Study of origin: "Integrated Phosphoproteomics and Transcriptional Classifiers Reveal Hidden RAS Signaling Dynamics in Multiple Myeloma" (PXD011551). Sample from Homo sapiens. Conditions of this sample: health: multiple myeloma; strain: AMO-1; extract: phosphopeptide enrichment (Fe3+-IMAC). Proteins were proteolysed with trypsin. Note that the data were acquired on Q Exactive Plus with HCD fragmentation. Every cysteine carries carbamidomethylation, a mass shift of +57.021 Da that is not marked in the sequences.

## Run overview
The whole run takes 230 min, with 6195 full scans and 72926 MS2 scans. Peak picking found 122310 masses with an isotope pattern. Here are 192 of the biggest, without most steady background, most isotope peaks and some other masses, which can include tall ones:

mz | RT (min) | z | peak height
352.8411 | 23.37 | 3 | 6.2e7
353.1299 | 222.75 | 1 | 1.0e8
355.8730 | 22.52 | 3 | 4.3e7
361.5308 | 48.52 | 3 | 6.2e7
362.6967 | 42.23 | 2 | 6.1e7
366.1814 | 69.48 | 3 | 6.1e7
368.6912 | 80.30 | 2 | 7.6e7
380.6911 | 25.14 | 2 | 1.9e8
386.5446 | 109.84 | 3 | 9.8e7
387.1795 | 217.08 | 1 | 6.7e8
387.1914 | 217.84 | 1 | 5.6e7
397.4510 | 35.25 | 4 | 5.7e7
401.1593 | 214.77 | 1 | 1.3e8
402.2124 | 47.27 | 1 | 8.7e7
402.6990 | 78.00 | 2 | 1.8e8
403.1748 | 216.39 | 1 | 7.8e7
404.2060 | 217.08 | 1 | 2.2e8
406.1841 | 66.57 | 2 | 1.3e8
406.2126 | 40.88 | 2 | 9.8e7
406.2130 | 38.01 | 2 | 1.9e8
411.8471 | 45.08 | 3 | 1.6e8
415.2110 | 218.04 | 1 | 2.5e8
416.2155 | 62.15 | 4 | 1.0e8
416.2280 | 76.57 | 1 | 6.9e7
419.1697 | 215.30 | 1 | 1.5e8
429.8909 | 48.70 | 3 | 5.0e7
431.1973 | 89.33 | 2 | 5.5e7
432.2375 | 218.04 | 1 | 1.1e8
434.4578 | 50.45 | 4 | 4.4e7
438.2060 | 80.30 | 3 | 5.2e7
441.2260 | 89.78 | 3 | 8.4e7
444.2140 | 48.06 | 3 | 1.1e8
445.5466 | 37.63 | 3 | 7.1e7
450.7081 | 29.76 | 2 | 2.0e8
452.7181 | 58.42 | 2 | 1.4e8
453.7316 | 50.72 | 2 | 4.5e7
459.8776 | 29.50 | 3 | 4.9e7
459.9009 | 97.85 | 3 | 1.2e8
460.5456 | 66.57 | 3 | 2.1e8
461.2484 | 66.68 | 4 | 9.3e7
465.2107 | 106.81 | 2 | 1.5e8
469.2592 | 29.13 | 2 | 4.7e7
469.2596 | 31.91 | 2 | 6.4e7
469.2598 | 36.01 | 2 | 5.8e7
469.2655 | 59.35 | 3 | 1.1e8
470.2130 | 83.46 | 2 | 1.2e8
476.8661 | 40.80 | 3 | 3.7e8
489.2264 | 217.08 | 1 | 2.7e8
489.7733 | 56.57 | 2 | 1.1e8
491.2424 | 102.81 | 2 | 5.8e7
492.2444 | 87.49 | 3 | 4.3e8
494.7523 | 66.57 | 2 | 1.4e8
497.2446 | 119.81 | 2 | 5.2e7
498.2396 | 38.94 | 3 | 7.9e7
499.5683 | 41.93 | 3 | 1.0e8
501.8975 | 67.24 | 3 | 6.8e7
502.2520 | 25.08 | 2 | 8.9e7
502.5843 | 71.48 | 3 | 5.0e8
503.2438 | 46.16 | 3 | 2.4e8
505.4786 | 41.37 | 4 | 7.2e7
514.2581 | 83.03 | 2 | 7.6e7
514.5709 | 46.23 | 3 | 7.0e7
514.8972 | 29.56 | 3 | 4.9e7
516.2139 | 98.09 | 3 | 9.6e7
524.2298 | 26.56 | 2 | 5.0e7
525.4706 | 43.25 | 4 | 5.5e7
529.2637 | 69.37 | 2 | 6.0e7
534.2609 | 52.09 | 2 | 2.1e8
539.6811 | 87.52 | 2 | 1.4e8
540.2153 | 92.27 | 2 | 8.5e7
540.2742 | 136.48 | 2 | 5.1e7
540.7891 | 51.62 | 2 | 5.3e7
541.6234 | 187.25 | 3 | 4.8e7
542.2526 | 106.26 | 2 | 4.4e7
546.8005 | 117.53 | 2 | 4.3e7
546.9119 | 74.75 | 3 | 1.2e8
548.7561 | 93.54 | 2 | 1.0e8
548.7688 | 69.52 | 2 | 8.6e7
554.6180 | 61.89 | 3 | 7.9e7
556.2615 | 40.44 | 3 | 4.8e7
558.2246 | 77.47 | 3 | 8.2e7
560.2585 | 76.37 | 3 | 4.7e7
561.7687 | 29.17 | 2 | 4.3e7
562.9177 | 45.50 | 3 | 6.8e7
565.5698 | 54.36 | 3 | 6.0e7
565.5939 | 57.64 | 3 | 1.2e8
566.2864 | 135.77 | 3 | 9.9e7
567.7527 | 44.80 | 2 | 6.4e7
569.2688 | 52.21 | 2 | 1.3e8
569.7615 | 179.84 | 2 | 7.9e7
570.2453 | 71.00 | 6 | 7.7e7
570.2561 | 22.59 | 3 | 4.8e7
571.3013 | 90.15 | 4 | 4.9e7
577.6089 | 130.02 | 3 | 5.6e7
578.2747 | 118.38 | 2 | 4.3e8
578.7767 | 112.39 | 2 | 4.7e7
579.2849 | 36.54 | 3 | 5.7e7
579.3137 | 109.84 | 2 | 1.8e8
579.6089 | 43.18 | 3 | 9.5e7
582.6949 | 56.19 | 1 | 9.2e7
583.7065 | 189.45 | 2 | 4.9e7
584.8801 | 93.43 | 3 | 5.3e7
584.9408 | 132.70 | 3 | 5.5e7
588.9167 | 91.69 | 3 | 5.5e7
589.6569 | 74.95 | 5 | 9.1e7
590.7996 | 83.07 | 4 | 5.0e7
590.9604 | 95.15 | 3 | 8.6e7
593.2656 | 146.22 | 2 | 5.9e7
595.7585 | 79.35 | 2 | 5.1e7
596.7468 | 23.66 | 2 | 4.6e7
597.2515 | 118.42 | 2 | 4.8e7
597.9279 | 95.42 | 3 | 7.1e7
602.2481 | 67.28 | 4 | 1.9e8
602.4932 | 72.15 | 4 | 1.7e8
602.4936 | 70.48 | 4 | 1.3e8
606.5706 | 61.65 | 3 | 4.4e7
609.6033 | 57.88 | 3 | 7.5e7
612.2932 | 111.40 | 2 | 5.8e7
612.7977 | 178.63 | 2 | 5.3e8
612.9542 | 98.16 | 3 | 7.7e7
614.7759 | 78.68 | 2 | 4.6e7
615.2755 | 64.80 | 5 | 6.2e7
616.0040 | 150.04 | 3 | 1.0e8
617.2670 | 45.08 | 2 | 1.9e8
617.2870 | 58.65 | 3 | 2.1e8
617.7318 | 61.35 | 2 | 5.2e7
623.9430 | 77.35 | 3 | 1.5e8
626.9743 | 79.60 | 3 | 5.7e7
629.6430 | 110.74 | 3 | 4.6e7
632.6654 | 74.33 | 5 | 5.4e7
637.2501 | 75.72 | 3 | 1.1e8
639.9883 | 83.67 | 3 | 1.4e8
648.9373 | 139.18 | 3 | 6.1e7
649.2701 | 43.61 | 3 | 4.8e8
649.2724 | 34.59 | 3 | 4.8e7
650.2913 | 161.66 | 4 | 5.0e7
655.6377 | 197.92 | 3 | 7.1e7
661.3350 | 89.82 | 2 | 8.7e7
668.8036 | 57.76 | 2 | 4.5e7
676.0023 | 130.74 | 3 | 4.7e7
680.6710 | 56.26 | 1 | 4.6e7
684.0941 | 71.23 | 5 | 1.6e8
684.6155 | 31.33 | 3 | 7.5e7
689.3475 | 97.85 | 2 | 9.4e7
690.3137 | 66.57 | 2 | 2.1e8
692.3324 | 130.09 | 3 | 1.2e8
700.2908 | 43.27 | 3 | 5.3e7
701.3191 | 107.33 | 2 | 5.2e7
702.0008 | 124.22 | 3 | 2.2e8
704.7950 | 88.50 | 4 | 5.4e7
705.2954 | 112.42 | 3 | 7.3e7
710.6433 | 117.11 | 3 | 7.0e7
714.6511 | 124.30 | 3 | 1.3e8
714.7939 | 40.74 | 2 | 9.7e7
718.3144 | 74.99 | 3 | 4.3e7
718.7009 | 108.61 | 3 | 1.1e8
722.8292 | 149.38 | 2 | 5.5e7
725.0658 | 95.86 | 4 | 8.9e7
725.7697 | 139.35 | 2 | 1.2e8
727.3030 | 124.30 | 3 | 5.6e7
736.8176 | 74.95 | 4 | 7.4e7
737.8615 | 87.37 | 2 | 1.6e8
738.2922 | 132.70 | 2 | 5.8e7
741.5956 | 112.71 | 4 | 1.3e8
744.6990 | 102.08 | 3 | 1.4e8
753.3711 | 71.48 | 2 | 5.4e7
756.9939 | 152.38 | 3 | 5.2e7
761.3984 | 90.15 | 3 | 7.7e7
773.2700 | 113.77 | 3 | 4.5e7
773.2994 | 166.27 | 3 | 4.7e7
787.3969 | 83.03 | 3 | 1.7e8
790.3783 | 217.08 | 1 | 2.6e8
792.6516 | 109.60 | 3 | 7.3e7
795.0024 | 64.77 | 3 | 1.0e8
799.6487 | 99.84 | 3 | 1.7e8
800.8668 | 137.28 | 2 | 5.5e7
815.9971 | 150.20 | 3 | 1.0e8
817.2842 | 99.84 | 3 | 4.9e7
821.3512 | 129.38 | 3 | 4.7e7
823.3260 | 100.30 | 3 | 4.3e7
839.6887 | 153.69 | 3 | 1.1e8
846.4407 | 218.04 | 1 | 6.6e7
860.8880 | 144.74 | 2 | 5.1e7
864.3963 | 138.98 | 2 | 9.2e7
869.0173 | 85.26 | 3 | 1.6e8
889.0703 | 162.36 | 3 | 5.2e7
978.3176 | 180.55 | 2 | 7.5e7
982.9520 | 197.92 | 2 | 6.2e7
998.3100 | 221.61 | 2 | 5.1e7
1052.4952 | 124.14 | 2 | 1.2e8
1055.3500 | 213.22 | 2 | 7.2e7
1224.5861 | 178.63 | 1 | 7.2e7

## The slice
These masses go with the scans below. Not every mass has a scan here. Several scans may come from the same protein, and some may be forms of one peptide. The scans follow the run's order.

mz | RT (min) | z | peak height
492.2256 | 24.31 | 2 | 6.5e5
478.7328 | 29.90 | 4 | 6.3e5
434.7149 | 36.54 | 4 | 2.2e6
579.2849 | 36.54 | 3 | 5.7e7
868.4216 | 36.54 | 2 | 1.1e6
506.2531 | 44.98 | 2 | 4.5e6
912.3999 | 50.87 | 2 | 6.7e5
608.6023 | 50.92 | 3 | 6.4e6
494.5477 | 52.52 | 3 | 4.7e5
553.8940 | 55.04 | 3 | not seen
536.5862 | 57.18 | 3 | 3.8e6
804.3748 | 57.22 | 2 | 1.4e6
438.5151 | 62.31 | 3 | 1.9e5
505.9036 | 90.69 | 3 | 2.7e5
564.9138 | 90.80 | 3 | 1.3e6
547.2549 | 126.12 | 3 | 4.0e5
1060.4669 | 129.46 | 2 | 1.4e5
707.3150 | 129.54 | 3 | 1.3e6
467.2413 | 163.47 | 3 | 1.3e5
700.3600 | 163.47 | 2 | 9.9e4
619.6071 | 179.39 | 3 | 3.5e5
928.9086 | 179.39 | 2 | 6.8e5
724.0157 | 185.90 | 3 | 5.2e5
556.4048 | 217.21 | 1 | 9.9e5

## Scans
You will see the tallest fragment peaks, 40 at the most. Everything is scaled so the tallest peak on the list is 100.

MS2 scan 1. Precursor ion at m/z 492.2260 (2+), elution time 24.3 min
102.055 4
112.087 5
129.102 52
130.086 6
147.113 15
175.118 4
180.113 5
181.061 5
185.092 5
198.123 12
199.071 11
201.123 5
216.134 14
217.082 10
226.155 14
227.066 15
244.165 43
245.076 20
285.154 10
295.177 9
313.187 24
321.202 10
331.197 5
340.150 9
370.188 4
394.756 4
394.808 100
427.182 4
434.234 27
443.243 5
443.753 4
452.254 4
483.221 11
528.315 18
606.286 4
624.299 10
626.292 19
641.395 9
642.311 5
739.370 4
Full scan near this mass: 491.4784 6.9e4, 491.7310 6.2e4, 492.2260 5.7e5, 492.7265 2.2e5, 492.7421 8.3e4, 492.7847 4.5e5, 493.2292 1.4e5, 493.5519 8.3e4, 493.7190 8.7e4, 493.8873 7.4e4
Likeliest peptide: EDLS[+79.9663]KSPK
Confidence in the match: favoured
Competing matches: EDLSKS[+79.9663]PK (outside chance)
Protein: Rho guanine nucleotide exchange factor 7 (ARHGEF7, Q14155)
Fragment matches, assuming the first:
- y1-H2O, 129.102
- y2, 244.165
- y3-H2O, 313.187
- b2, 245.076
- y5, 626.292
- y5-H3PO4, 528.315
- y1, 147.113
- b2-H2O, 227.066
- int. KS, 216.134
- y2-H2O, 226.155
- int. KS-H2O, 198.123
- prec-H2O++, 483.221
- y6-H3PO4++, 321.202
- a2, 217.082
- b3-H2O, 340.150
- y6-H3PO4, 641.395
- y1-NH3, 130.086
- int. SP, 185.092
- y3, 331.197
- b6-H3PO4, 642.311
- a1, 102.055
- y6++, 370.188
- b4-H3PO4, 427.182
- y6, 739.370

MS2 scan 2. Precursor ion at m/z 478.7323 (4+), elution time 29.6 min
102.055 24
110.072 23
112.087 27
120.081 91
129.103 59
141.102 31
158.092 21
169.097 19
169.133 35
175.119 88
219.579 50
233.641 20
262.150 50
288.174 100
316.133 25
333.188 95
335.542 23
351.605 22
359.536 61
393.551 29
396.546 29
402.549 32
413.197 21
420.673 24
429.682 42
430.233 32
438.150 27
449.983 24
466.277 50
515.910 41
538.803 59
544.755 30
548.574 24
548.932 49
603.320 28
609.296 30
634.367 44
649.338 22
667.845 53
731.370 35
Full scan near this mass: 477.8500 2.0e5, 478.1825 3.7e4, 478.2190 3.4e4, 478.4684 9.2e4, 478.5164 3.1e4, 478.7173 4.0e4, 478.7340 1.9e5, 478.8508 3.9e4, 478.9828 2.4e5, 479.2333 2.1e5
Likeliest peptide: RKPERKPS[+79.9663]DEEFASR
Confidence in the match: probable
Protein: Rho guanine nucleotide exchange factor 7 (ARHGEF7, Q14155)
Fragment matches:
- y3, 333.188
- immonium F, 120.081
- y1, 175.119
- b9-H3PO4++, 538.803
- b11-H3PO4++, 667.845
- y2, 262.150
- y5, 609.296
- b10-H3PO4++, 603.320
- immonium R-NH3, 112.087
- immonium E, 102.055
- y1-NH3, 158.092

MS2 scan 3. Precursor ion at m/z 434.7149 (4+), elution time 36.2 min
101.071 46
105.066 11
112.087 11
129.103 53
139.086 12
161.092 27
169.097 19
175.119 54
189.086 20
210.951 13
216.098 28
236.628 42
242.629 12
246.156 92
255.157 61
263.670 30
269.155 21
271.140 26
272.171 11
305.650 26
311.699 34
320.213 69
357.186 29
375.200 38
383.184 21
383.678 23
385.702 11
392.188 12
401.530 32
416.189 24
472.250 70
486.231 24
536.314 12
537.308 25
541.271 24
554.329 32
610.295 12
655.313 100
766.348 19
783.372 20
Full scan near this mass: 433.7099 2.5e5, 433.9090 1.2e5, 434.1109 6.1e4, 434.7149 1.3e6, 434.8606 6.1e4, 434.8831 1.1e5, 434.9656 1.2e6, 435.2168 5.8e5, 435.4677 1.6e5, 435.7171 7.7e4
Likeliest peptide: KKEPAITSQNS[+79.9663]PEAR
Confidence in the match: secure
Protein: Transcription elongation factor A protein 1 (TCEA1, P23193)
Fragment matches:
- y6-H3PO4, 655.313
- y2, 246.156
- y4, 472.250
- y1, 175.119
- b2++, 129.103
- immonium Q, 101.071
- y4++, 236.628
- y3, 375.200
- b5, 554.329
- y3-H2O, 357.186
- int. SQ, 216.098
- int. TS-CO, 161.092
- y5-H3PO4++, 271.140
- b5-NH3, 537.308
- y5-H3PO4, 541.271
- y9-H3PO4++, 486.231
- b5-NH3++, 269.155
- int. TS, 189.086
- y7-H3PO4, 783.372
- int. PA, 169.097
- y7-H3PO4++, 392.188
- b5-H2O, 536.314
- immonium R-NH3, 112.087

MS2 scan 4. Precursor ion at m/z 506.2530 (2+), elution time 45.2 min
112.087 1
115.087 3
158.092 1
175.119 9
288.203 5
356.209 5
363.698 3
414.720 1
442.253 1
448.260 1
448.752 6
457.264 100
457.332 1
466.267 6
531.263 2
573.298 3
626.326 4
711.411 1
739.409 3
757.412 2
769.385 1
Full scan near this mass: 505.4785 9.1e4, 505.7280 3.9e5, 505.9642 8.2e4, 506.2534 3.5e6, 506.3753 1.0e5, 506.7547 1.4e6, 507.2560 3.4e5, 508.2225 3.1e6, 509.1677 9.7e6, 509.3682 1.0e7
Likeliest peptide: no peptide assigned

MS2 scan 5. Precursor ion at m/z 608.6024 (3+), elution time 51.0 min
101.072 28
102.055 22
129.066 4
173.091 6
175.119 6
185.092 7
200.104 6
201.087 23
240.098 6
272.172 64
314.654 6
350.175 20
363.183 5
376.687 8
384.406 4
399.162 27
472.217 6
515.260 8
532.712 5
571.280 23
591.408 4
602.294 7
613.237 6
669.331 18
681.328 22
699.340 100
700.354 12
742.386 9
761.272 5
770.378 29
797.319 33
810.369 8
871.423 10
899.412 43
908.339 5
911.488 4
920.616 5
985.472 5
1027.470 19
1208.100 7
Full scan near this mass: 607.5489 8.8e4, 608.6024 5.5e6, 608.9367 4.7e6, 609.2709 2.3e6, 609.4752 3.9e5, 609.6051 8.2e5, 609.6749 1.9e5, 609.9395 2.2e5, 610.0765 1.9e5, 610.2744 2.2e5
Likeliest peptide: ADREVQAEQPSSSS[+79.9663]PR
Confidence in the match: probable
Competing matches: ADREVQAEQPSSS[+79.9663]SPR (outside chance)
Protein: RNA-binding motif protein, X-linked 2 (RBMX2, Q9Y388)
Fragment matches, assuming the first:
- b6, 699.340
- y2, 272.172
- b8, 899.412
- y7, 797.319
- b7, 770.378
- immonium Q, 101.072
- y7++, 399.162
- b5, 571.280
- int. AE, 201.087
- immonium E, 102.055
- b6-H2O, 681.328
- b6++, 350.175
- b9, 1027.470
- a8, 871.423
- a7, 742.386
- b7-H2O++, 376.687
- y14-H2O++, 810.369
- y5-H3PO4, 515.260
- int. PS, 185.092
- y6-H3PO4, 602.294
- b4, 472.217
- y5, 613.237
- int. AE-CO, 173.091
- y1, 175.119
- int. QA, 200.104
- y8-NH3, 908.339

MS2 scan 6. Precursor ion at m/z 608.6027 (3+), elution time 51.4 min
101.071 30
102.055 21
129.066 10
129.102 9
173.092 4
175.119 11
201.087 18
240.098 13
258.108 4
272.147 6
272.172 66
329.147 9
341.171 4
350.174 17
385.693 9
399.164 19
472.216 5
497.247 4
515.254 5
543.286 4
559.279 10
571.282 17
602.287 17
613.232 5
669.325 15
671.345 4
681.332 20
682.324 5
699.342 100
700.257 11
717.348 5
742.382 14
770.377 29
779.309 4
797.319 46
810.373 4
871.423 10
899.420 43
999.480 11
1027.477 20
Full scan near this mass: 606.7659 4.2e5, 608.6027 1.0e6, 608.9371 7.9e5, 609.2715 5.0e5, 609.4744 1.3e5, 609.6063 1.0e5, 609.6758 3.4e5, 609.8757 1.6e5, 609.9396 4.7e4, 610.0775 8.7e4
The same precursor as scan 5 and at about the same time. Recurring here: that scan's b7, b8, b9, y1, y2, y5, y7 and y7++.
Likeliest peptide: ADREVQAEQPSSSS[+79.9663]PR
Confidence in the match: probable
Competing matches: ADREVQAEQPSSS[+79.9663]SPR (outside chance)
Protein: RNA-binding motif protein, X-linked 2 (RBMX2, Q9Y388)
Fragment matches, assuming the first:
- b6, 699.342
- y2, 272.172
- y7, 797.319
- b8, 899.420
- immonium Q, 101.071
- b7, 770.377
- immonium E, 102.055
- b9, 1027.477
- b6-H2O, 681.332
- y7++, 399.164
- int. AE, 201.087
- y6-H3PO4, 602.287
- b5, 571.282
- b6++, 350.174
- a7, 742.382
- int. EQ-H2O, 240.098
- y1, 175.119
- a9, 999.480
- a8, 871.423
- int. QAE, 329.147
- b7++, 385.693
- b4, 472.216
- y5-H3PO4, 515.254
- y5, 613.232
- a5, 543.286
- int. AE-CO, 173.092
- y7-H2O, 779.309
- int. EQ, 258.108
- b6-H2O++, 341.171
- a6, 671.345

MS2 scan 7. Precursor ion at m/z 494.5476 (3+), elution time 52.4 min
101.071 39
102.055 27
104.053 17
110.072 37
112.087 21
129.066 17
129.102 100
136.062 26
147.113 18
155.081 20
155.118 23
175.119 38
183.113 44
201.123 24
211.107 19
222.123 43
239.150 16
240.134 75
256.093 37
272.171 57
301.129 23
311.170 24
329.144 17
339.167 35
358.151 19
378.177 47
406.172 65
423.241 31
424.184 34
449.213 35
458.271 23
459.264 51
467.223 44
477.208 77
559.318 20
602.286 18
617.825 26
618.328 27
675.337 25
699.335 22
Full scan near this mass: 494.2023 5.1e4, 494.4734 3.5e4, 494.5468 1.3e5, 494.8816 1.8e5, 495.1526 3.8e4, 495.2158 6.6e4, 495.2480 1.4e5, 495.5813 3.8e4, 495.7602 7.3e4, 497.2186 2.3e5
Likeliest peptide: EVQAEQPSSSS[+79.9663]PR
Confidence in the match: outside chance
Competing matches: EVQAEQPSS[+79.9663]SSPR (outside chance); EVQAEQPSSS[+79.9663]SPR (outside chance); EVQAEQPS[+79.9663]SSSPR (outside chance)
Protein: RNA-binding motif protein, X-linked 2 (RBMX2, Q9Y388)
Fragment matches, assuming the first:
- y2, 272.171
- immonium Q, 101.071
- y1, 175.119
- b3-H2O, 339.167
- a1, 102.055
- a2, 201.123
- y7-H3PO4, 699.335
- immonium R-NH3, 112.087
- b2-H2O, 211.107
- y6-H3PO4, 602.286

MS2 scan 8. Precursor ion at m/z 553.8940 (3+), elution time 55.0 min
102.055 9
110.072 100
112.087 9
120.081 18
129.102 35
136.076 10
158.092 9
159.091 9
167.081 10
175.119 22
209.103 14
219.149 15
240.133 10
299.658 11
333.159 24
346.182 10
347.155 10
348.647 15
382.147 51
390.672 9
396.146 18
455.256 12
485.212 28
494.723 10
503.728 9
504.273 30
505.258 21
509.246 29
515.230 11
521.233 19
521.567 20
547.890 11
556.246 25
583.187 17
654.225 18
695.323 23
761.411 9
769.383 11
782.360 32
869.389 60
Likeliest peptide: GRS[+79.9663]SDAHSSWYNGR
Confidence in the match: uncertain
Competing matches: GRSS[+79.9663]DAHSSWYNGR (uncertain)
Protein: RNA-binding motif protein, X-linked 2 (RBMX2, Q9Y388)
Fragment matches, assuming the first:
- immonium H, 110.072
- y7, 869.389
- y6, 782.360
- y4, 509.246
- b5-H3PO4, 485.212
- b6-H3PO4, 556.246
- y5, 695.323
- y1, 175.119
- prec-H3PO4+++ isotope, 521.567
- prec-H3PO4+++, 521.233
- b7++, 396.146
- b6, 654.225
- b5, 583.187
- int. AH, 209.103
- prec-H2O+++, 547.890
- y8-H2O++, 494.723
- b7-H3PO4++, 347.155
- immonium Y, 136.076
- y3, 346.182
- y1-NH3, 158.092
- y8++, 503.728
- immonium R-NH3, 112.087
- immonium W, 159.091
- b8-H3PO4++, 390.672

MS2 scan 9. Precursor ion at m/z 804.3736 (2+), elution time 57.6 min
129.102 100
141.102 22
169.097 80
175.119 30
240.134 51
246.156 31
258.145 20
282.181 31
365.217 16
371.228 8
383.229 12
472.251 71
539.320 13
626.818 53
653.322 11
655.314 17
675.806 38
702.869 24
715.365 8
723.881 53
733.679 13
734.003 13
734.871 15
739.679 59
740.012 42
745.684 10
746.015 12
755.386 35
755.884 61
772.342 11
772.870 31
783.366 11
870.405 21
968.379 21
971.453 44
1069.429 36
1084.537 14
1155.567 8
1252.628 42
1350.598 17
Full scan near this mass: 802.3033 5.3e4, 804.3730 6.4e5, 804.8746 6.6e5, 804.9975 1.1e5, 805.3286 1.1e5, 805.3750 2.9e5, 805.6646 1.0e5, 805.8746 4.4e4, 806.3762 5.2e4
Relative to scan 3, this peptide measures about 128.10 Da lighter. The peaks in common include that scan's y1, y2 and y4.
Likeliest peptide: KEPAITSQNS[+79.9663]PEAR
Confidence in the match: secure
Protein: Transcription elongation factor A protein 1 (TCEA1, P23193)
Fragment matches:
- int. PA, 169.097
- y4, 472.251
- prec-H3PO4++ isotope, 755.884
- y12-H3PO4++, 626.818
- b2-H2O, 240.134
- y9-H3PO4, 971.453
- y12-H3PO4, 1252.628
- y12++, 675.806
- y9, 1069.429
- prec-H3PO4++, 755.386
- int. PAI, 282.181
- y2, 246.156
- y1, 175.119
- int. PA-CO, 141.102
- y8-H3PO4, 870.405
- y8, 968.379
- b2, 258.145
- y6-H3PO4, 655.314
- y12, 1350.598
- y10-H3PO4, 1084.537
- b5, 539.320
- int. PAIT, 383.229
- y11-H3PO4, 1155.567

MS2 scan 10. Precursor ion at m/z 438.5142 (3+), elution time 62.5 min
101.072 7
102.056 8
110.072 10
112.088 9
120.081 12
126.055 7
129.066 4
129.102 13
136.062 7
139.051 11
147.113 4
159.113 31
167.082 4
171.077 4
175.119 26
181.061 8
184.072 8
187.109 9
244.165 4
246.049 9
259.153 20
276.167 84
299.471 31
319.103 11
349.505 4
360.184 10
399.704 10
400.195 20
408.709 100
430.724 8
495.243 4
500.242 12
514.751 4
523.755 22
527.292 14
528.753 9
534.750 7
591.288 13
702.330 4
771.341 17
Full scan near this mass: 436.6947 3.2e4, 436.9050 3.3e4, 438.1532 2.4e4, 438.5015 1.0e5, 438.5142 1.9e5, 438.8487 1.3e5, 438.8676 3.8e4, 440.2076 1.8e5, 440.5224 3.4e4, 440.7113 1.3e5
Likeliest peptide: ESS[+79.9663]NPSDRWR
Confidence in the match: probable
Competing matches: ES[+79.9663]SNPSDRWR (outside chance)
Protein: RNA-binding motif protein, X-linked 2 (RBMX2, Q9Y388)
Fragment matches, assuming the first:
- y6++, 408.709
- y1, 175.119
- y3++, 259.153
- y6-NH3++, 400.195
- y8-H3PO4++, 500.242
- y5++, 360.184
- y6-H2O++, 399.704
- immonium R-NH3, 112.088
- a1, 102.056
- y5-NH3, 702.330

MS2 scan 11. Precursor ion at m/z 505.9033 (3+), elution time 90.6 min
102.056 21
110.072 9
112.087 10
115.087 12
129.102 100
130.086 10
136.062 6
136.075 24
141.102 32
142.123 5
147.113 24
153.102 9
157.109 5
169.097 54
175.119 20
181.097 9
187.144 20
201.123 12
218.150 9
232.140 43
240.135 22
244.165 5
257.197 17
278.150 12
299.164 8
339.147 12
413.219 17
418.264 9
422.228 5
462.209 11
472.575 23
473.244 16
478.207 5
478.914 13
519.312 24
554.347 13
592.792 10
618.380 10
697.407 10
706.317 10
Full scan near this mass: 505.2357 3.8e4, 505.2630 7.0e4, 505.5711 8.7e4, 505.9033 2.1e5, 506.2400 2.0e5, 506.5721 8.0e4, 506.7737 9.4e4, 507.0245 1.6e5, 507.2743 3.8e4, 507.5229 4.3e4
Likeliest peptide: KQS[+79.9663]TDEEVTSLAK
Confidence in the match: uncertain
Competing matches: KQST[+79.9663]DEEVTSLAK (outside chance)
Protein: Transcription elongation factor A protein 1 (TCEA1, P23193)
Fragment matches, assuming the first:
- y1-H2O, 129.102
- y5, 519.312
- y1, 147.113
- b2-NH3, 240.135
- immonium E, 102.056
- prec-H3PO4+++, 473.244
- y2-NH3, 201.123
- y1-NH3, 130.086
- y6, 618.380
- y2, 218.150
- y4, 418.264

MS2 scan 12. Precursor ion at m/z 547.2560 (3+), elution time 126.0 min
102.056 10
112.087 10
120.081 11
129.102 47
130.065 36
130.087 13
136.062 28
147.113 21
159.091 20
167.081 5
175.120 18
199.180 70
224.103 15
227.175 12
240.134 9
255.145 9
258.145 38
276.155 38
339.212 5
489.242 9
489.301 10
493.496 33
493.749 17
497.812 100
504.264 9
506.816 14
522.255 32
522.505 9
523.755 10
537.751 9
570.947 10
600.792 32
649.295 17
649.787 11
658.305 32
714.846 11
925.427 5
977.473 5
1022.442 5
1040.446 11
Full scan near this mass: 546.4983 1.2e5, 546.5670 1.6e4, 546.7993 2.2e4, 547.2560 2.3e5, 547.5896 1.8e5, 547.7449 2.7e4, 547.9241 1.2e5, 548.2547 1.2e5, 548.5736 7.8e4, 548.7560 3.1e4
Likeliest peptide: LLDGPS[+79.9663]TEKDLDEK
Confidence in the match: secure
Protein: Transcription elongation factor A protein 1 (TCEA1, P23193)
Fragment matches:
- a2, 199.180
- y1-H2O, 129.102
- y2, 276.155
- y2-H2O, 258.145
- y11-H3PO4++, 600.792
- y12-H3PO4++, 658.305
- y1, 147.113
- y1-NH3, 130.087
- b2, 227.175
- y13-H3PO4++, 714.846
- y11++, 649.787
- immonium E, 102.056
- y9-H3PO4++, 523.755
- y4, 504.264
- y8++, 489.242
- y8, 977.473

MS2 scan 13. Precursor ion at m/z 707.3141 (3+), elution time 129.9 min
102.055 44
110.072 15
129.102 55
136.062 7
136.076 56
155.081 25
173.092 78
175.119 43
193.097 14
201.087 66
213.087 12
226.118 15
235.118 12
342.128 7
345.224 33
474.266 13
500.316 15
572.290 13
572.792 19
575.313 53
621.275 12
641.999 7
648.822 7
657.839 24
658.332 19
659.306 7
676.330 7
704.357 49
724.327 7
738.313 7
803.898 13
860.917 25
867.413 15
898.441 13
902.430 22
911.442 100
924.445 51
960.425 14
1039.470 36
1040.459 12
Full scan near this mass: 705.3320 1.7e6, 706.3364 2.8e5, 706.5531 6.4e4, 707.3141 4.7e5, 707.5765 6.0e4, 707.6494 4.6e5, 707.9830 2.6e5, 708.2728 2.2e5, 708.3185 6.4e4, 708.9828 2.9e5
Likeliest peptide: AETNSRVS[+79.9663]GVDGYETEGIR
Confidence in the match: probable
Competing matches: AETNS[+79.9663]RVSGVDGYETEGIR (outside chance)
Protein: DNA replication licensing factor MCM6 (MCM6, Q14566)
Fragment matches, assuming the first:
- y17-H3PO4++, 911.442
- a2, 173.092
- b2, 201.087
- immonium Y, 136.076
- y5, 575.313
- y8, 924.445
- y6, 704.357
- immonium E, 102.055
- y1, 175.119
- y9, 1039.470
- y3, 345.224
- y16-H3PO4++, 860.917
- y7, 867.413
- y17++, 960.425
- y15-H3PO4++, 803.898
- y4, 474.266
- b14-H3PO4++, 724.327
- b6, 659.306

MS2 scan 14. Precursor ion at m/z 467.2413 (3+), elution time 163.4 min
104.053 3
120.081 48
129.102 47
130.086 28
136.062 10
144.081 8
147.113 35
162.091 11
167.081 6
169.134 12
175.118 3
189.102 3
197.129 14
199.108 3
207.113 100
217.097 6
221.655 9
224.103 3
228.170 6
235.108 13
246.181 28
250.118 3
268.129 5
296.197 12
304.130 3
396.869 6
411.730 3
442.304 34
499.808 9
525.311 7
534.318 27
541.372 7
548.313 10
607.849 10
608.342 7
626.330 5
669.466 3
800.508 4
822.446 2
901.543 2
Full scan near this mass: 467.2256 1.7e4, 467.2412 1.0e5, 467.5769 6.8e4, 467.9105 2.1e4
Likeliest peptide: SFS[+79.9663]PTMKVPVVK
Confidence in the match: secure
Protein: Protein strawberry notch homolog 1 (SBNO1, A3KN83)
Fragment matches:
- a2, 207.113
- immonium F, 120.081
- y1-H2O, 129.102
- y1, 147.113
- y4, 442.304
- y2, 246.181
- y1-NH3, 130.086
- y10-H3PO4++, 534.318
- int. VP, 197.129
- b2, 235.108
- int. VP-CO, 169.134
- int. VPV, 296.197
- y11-H3PO4++, 607.849
- y9++, 499.808
- y4++, 221.655
- y5, 541.372
- y2-H2O, 228.170
- b2-H2O, 217.097
- y7, 800.508
- b3-H3PO4, 304.130
- immonium M, 104.053
- int. PT, 199.108
- y6, 669.466

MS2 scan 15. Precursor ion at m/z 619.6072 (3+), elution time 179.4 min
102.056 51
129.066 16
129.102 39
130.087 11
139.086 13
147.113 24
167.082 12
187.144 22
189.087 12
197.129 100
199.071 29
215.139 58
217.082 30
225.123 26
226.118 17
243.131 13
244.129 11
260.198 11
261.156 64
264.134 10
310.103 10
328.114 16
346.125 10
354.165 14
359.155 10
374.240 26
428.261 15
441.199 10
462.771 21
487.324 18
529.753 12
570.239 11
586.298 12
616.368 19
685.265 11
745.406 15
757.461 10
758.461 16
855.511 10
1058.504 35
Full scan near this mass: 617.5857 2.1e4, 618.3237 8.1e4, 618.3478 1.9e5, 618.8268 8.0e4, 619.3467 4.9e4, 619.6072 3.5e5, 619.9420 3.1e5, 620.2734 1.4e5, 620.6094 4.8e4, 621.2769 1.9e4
Likeliest peptide: EIESEIDS[+79.9663]EEELINK
Confidence in the match: secure
Protein: DNA replication licensing factor MCM6 (MCM6, Q14566)
Fragment matches:
- y2, 261.156
- a2, 215.139
- a1, 102.056
- y1-H2O, 129.102
- y9-H3PO4, 1058.504
- int. ES, 217.082
- int. ES-H2O, 199.071
- b2-H2O, 225.123
- y3, 374.240
- y1, 147.113
- y5, 616.368
- y4, 487.324
- int. ESE-H2O, 328.114
- y6, 745.406
- b3-H2O, 354.165
- b2, 243.131
- y9-H3PO4++, 529.753
- y10-H3PO4++, 586.298
- int. ES-CO, 189.087
- y1-NH3, 130.087
- y2-NH3, 244.129
- b5-H2O, 570.239
- int. ESE, 346.125
- b4-H2O, 441.199

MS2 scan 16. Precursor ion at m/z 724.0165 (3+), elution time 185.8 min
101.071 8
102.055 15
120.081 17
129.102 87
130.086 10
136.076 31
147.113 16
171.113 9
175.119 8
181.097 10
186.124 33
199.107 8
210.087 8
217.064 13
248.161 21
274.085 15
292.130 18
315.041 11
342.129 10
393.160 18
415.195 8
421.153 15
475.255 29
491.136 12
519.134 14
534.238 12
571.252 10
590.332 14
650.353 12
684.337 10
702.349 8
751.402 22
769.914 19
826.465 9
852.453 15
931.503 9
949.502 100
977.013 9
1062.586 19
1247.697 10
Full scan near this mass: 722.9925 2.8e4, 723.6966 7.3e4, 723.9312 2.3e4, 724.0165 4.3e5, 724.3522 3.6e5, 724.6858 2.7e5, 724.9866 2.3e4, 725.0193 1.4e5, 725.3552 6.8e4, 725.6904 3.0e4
Likeliest peptide: M[+15.9949]S[+79.9663]GFIYQGKLPTTGMTITK
Confidence in the match: secure
Protein: Rho guanine nucleotide exchange factor 7 (ARHGEF7, Q14155)
Fragment matches:
- y9, 949.502
- y1-H2O, 129.102
- int. GK, 186.124
- immonium Y, 136.076
- y9++, 475.255
- y7, 751.402
- y2, 248.161
- y10, 1062.586
- y14++, 769.914
- int. YQ, 292.130
- immonium F, 120.081
- y1, 147.113
- b3-H3PO4, 274.085
- y8, 852.453
- b4-H3PO4, 421.153
- b4, 519.134
- b2-H3PO4, 217.064
- b5-H3PO4, 534.238
- a4, 491.136
- y6, 650.353
- b2, 315.041
- int. PT-H2O, 181.097
- y1-NH3, 130.086
- y12, 1247.697
- int. PT-CO, 171.113
- y15++, 826.465
- immonium Q, 101.071
- int. PT, 199.107

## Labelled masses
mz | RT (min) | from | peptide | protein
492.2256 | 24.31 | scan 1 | EDLS[+79.9663]KSPK (site uncertain) | ARHGEF7
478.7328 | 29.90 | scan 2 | RKPERKPS[+79.9663]DEEFASR | ARHGEF7
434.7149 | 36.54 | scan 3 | KKEPAITSQNS[+79.9663]PEAR | TCEA1
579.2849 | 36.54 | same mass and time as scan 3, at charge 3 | KKEPAITSQNS[+79.9663]PEAR | TCEA1
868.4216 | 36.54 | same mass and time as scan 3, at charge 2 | KKEPAITSQNS[+79.9663]PEAR | TCEA1
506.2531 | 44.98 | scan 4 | unknown | -
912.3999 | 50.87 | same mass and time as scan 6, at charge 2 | ADREVQAEQPSSSS[+79.9663]PR (site uncertain) | RBMX2
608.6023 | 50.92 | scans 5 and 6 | ADREVQAEQPSSSS[+79.9663]PR (site uncertain) | RBMX2
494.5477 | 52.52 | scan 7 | EVQAEQPSSSS[+79.9663]PR (site uncertain) | RBMX2
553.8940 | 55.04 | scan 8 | GRS[+79.9663]SDAHSSWYNGR (site uncertain) | RBMX2
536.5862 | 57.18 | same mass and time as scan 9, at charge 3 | KEPAITSQNS[+79.9663]PEAR | TCEA1
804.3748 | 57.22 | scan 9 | KEPAITSQNS[+79.9663]PEAR | TCEA1
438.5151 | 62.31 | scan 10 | ESS[+79.9663]NPSDRWR (site uncertain) | RBMX2
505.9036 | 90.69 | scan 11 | KQS[+79.9663]TDEEVTSLAK (site uncertain) | TCEA1
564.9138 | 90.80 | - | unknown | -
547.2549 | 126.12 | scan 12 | LLDGPS[+79.9663]TEKDLDEK | TCEA1
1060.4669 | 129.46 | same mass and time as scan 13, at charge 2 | AETNSRVS[+79.9663]GVDGYETEGIR (site uncertain) | MCM6
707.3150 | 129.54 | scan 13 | AETNSRVS[+79.9663]GVDGYETEGIR (site uncertain) | MCM6
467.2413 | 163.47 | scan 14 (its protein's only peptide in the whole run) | SFS[+79.9663]PTMKVPVVK | SBNO1 (rests on one peptide)
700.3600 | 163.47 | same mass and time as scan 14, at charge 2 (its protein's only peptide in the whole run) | SFS[+79.9663]PTMKVPVVK | SBNO1 (rests on one peptide)
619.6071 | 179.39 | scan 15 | EIESEIDS[+79.9663]EEELINK | MCM6
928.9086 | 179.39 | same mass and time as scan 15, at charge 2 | EIESEIDS[+79.9663]EEELINK | MCM6
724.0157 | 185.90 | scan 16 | M[+15.9949]S[+79.9663]GFIYQGKLPTTGMTITK | ARHGEF7
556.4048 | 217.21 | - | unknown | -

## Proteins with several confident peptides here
- Scans 1, 2 and 16: 3 peptides of Rho guanine nucleotide exchange factor 7 (ARHGEF7, Q14155). These scans cover residues 517-535, 671-678 and 687-701 of its 803 residues.
- Scans 3, 9, 11 and 12: 4 peptides of Transcription elongation factor A protein 1 (TCEA1, P23193). These scans cover residues 55-67 and 76-104 of its 301 residues.
- Scans 5, 6, 7, 8 and 10: 4 peptides of RNA-binding motif protein, X-linked 2 (RBMX2, Q9Y388). These scans cover residues 175-190, 270-283 and 312-321 of its 322 residues.
- Scans 13 and 15: 2 peptides of DNA replication licensing factor MCM6 (MCM6, Q14566). These scans cover residues 264-282 and 755-769 of its 821 residues.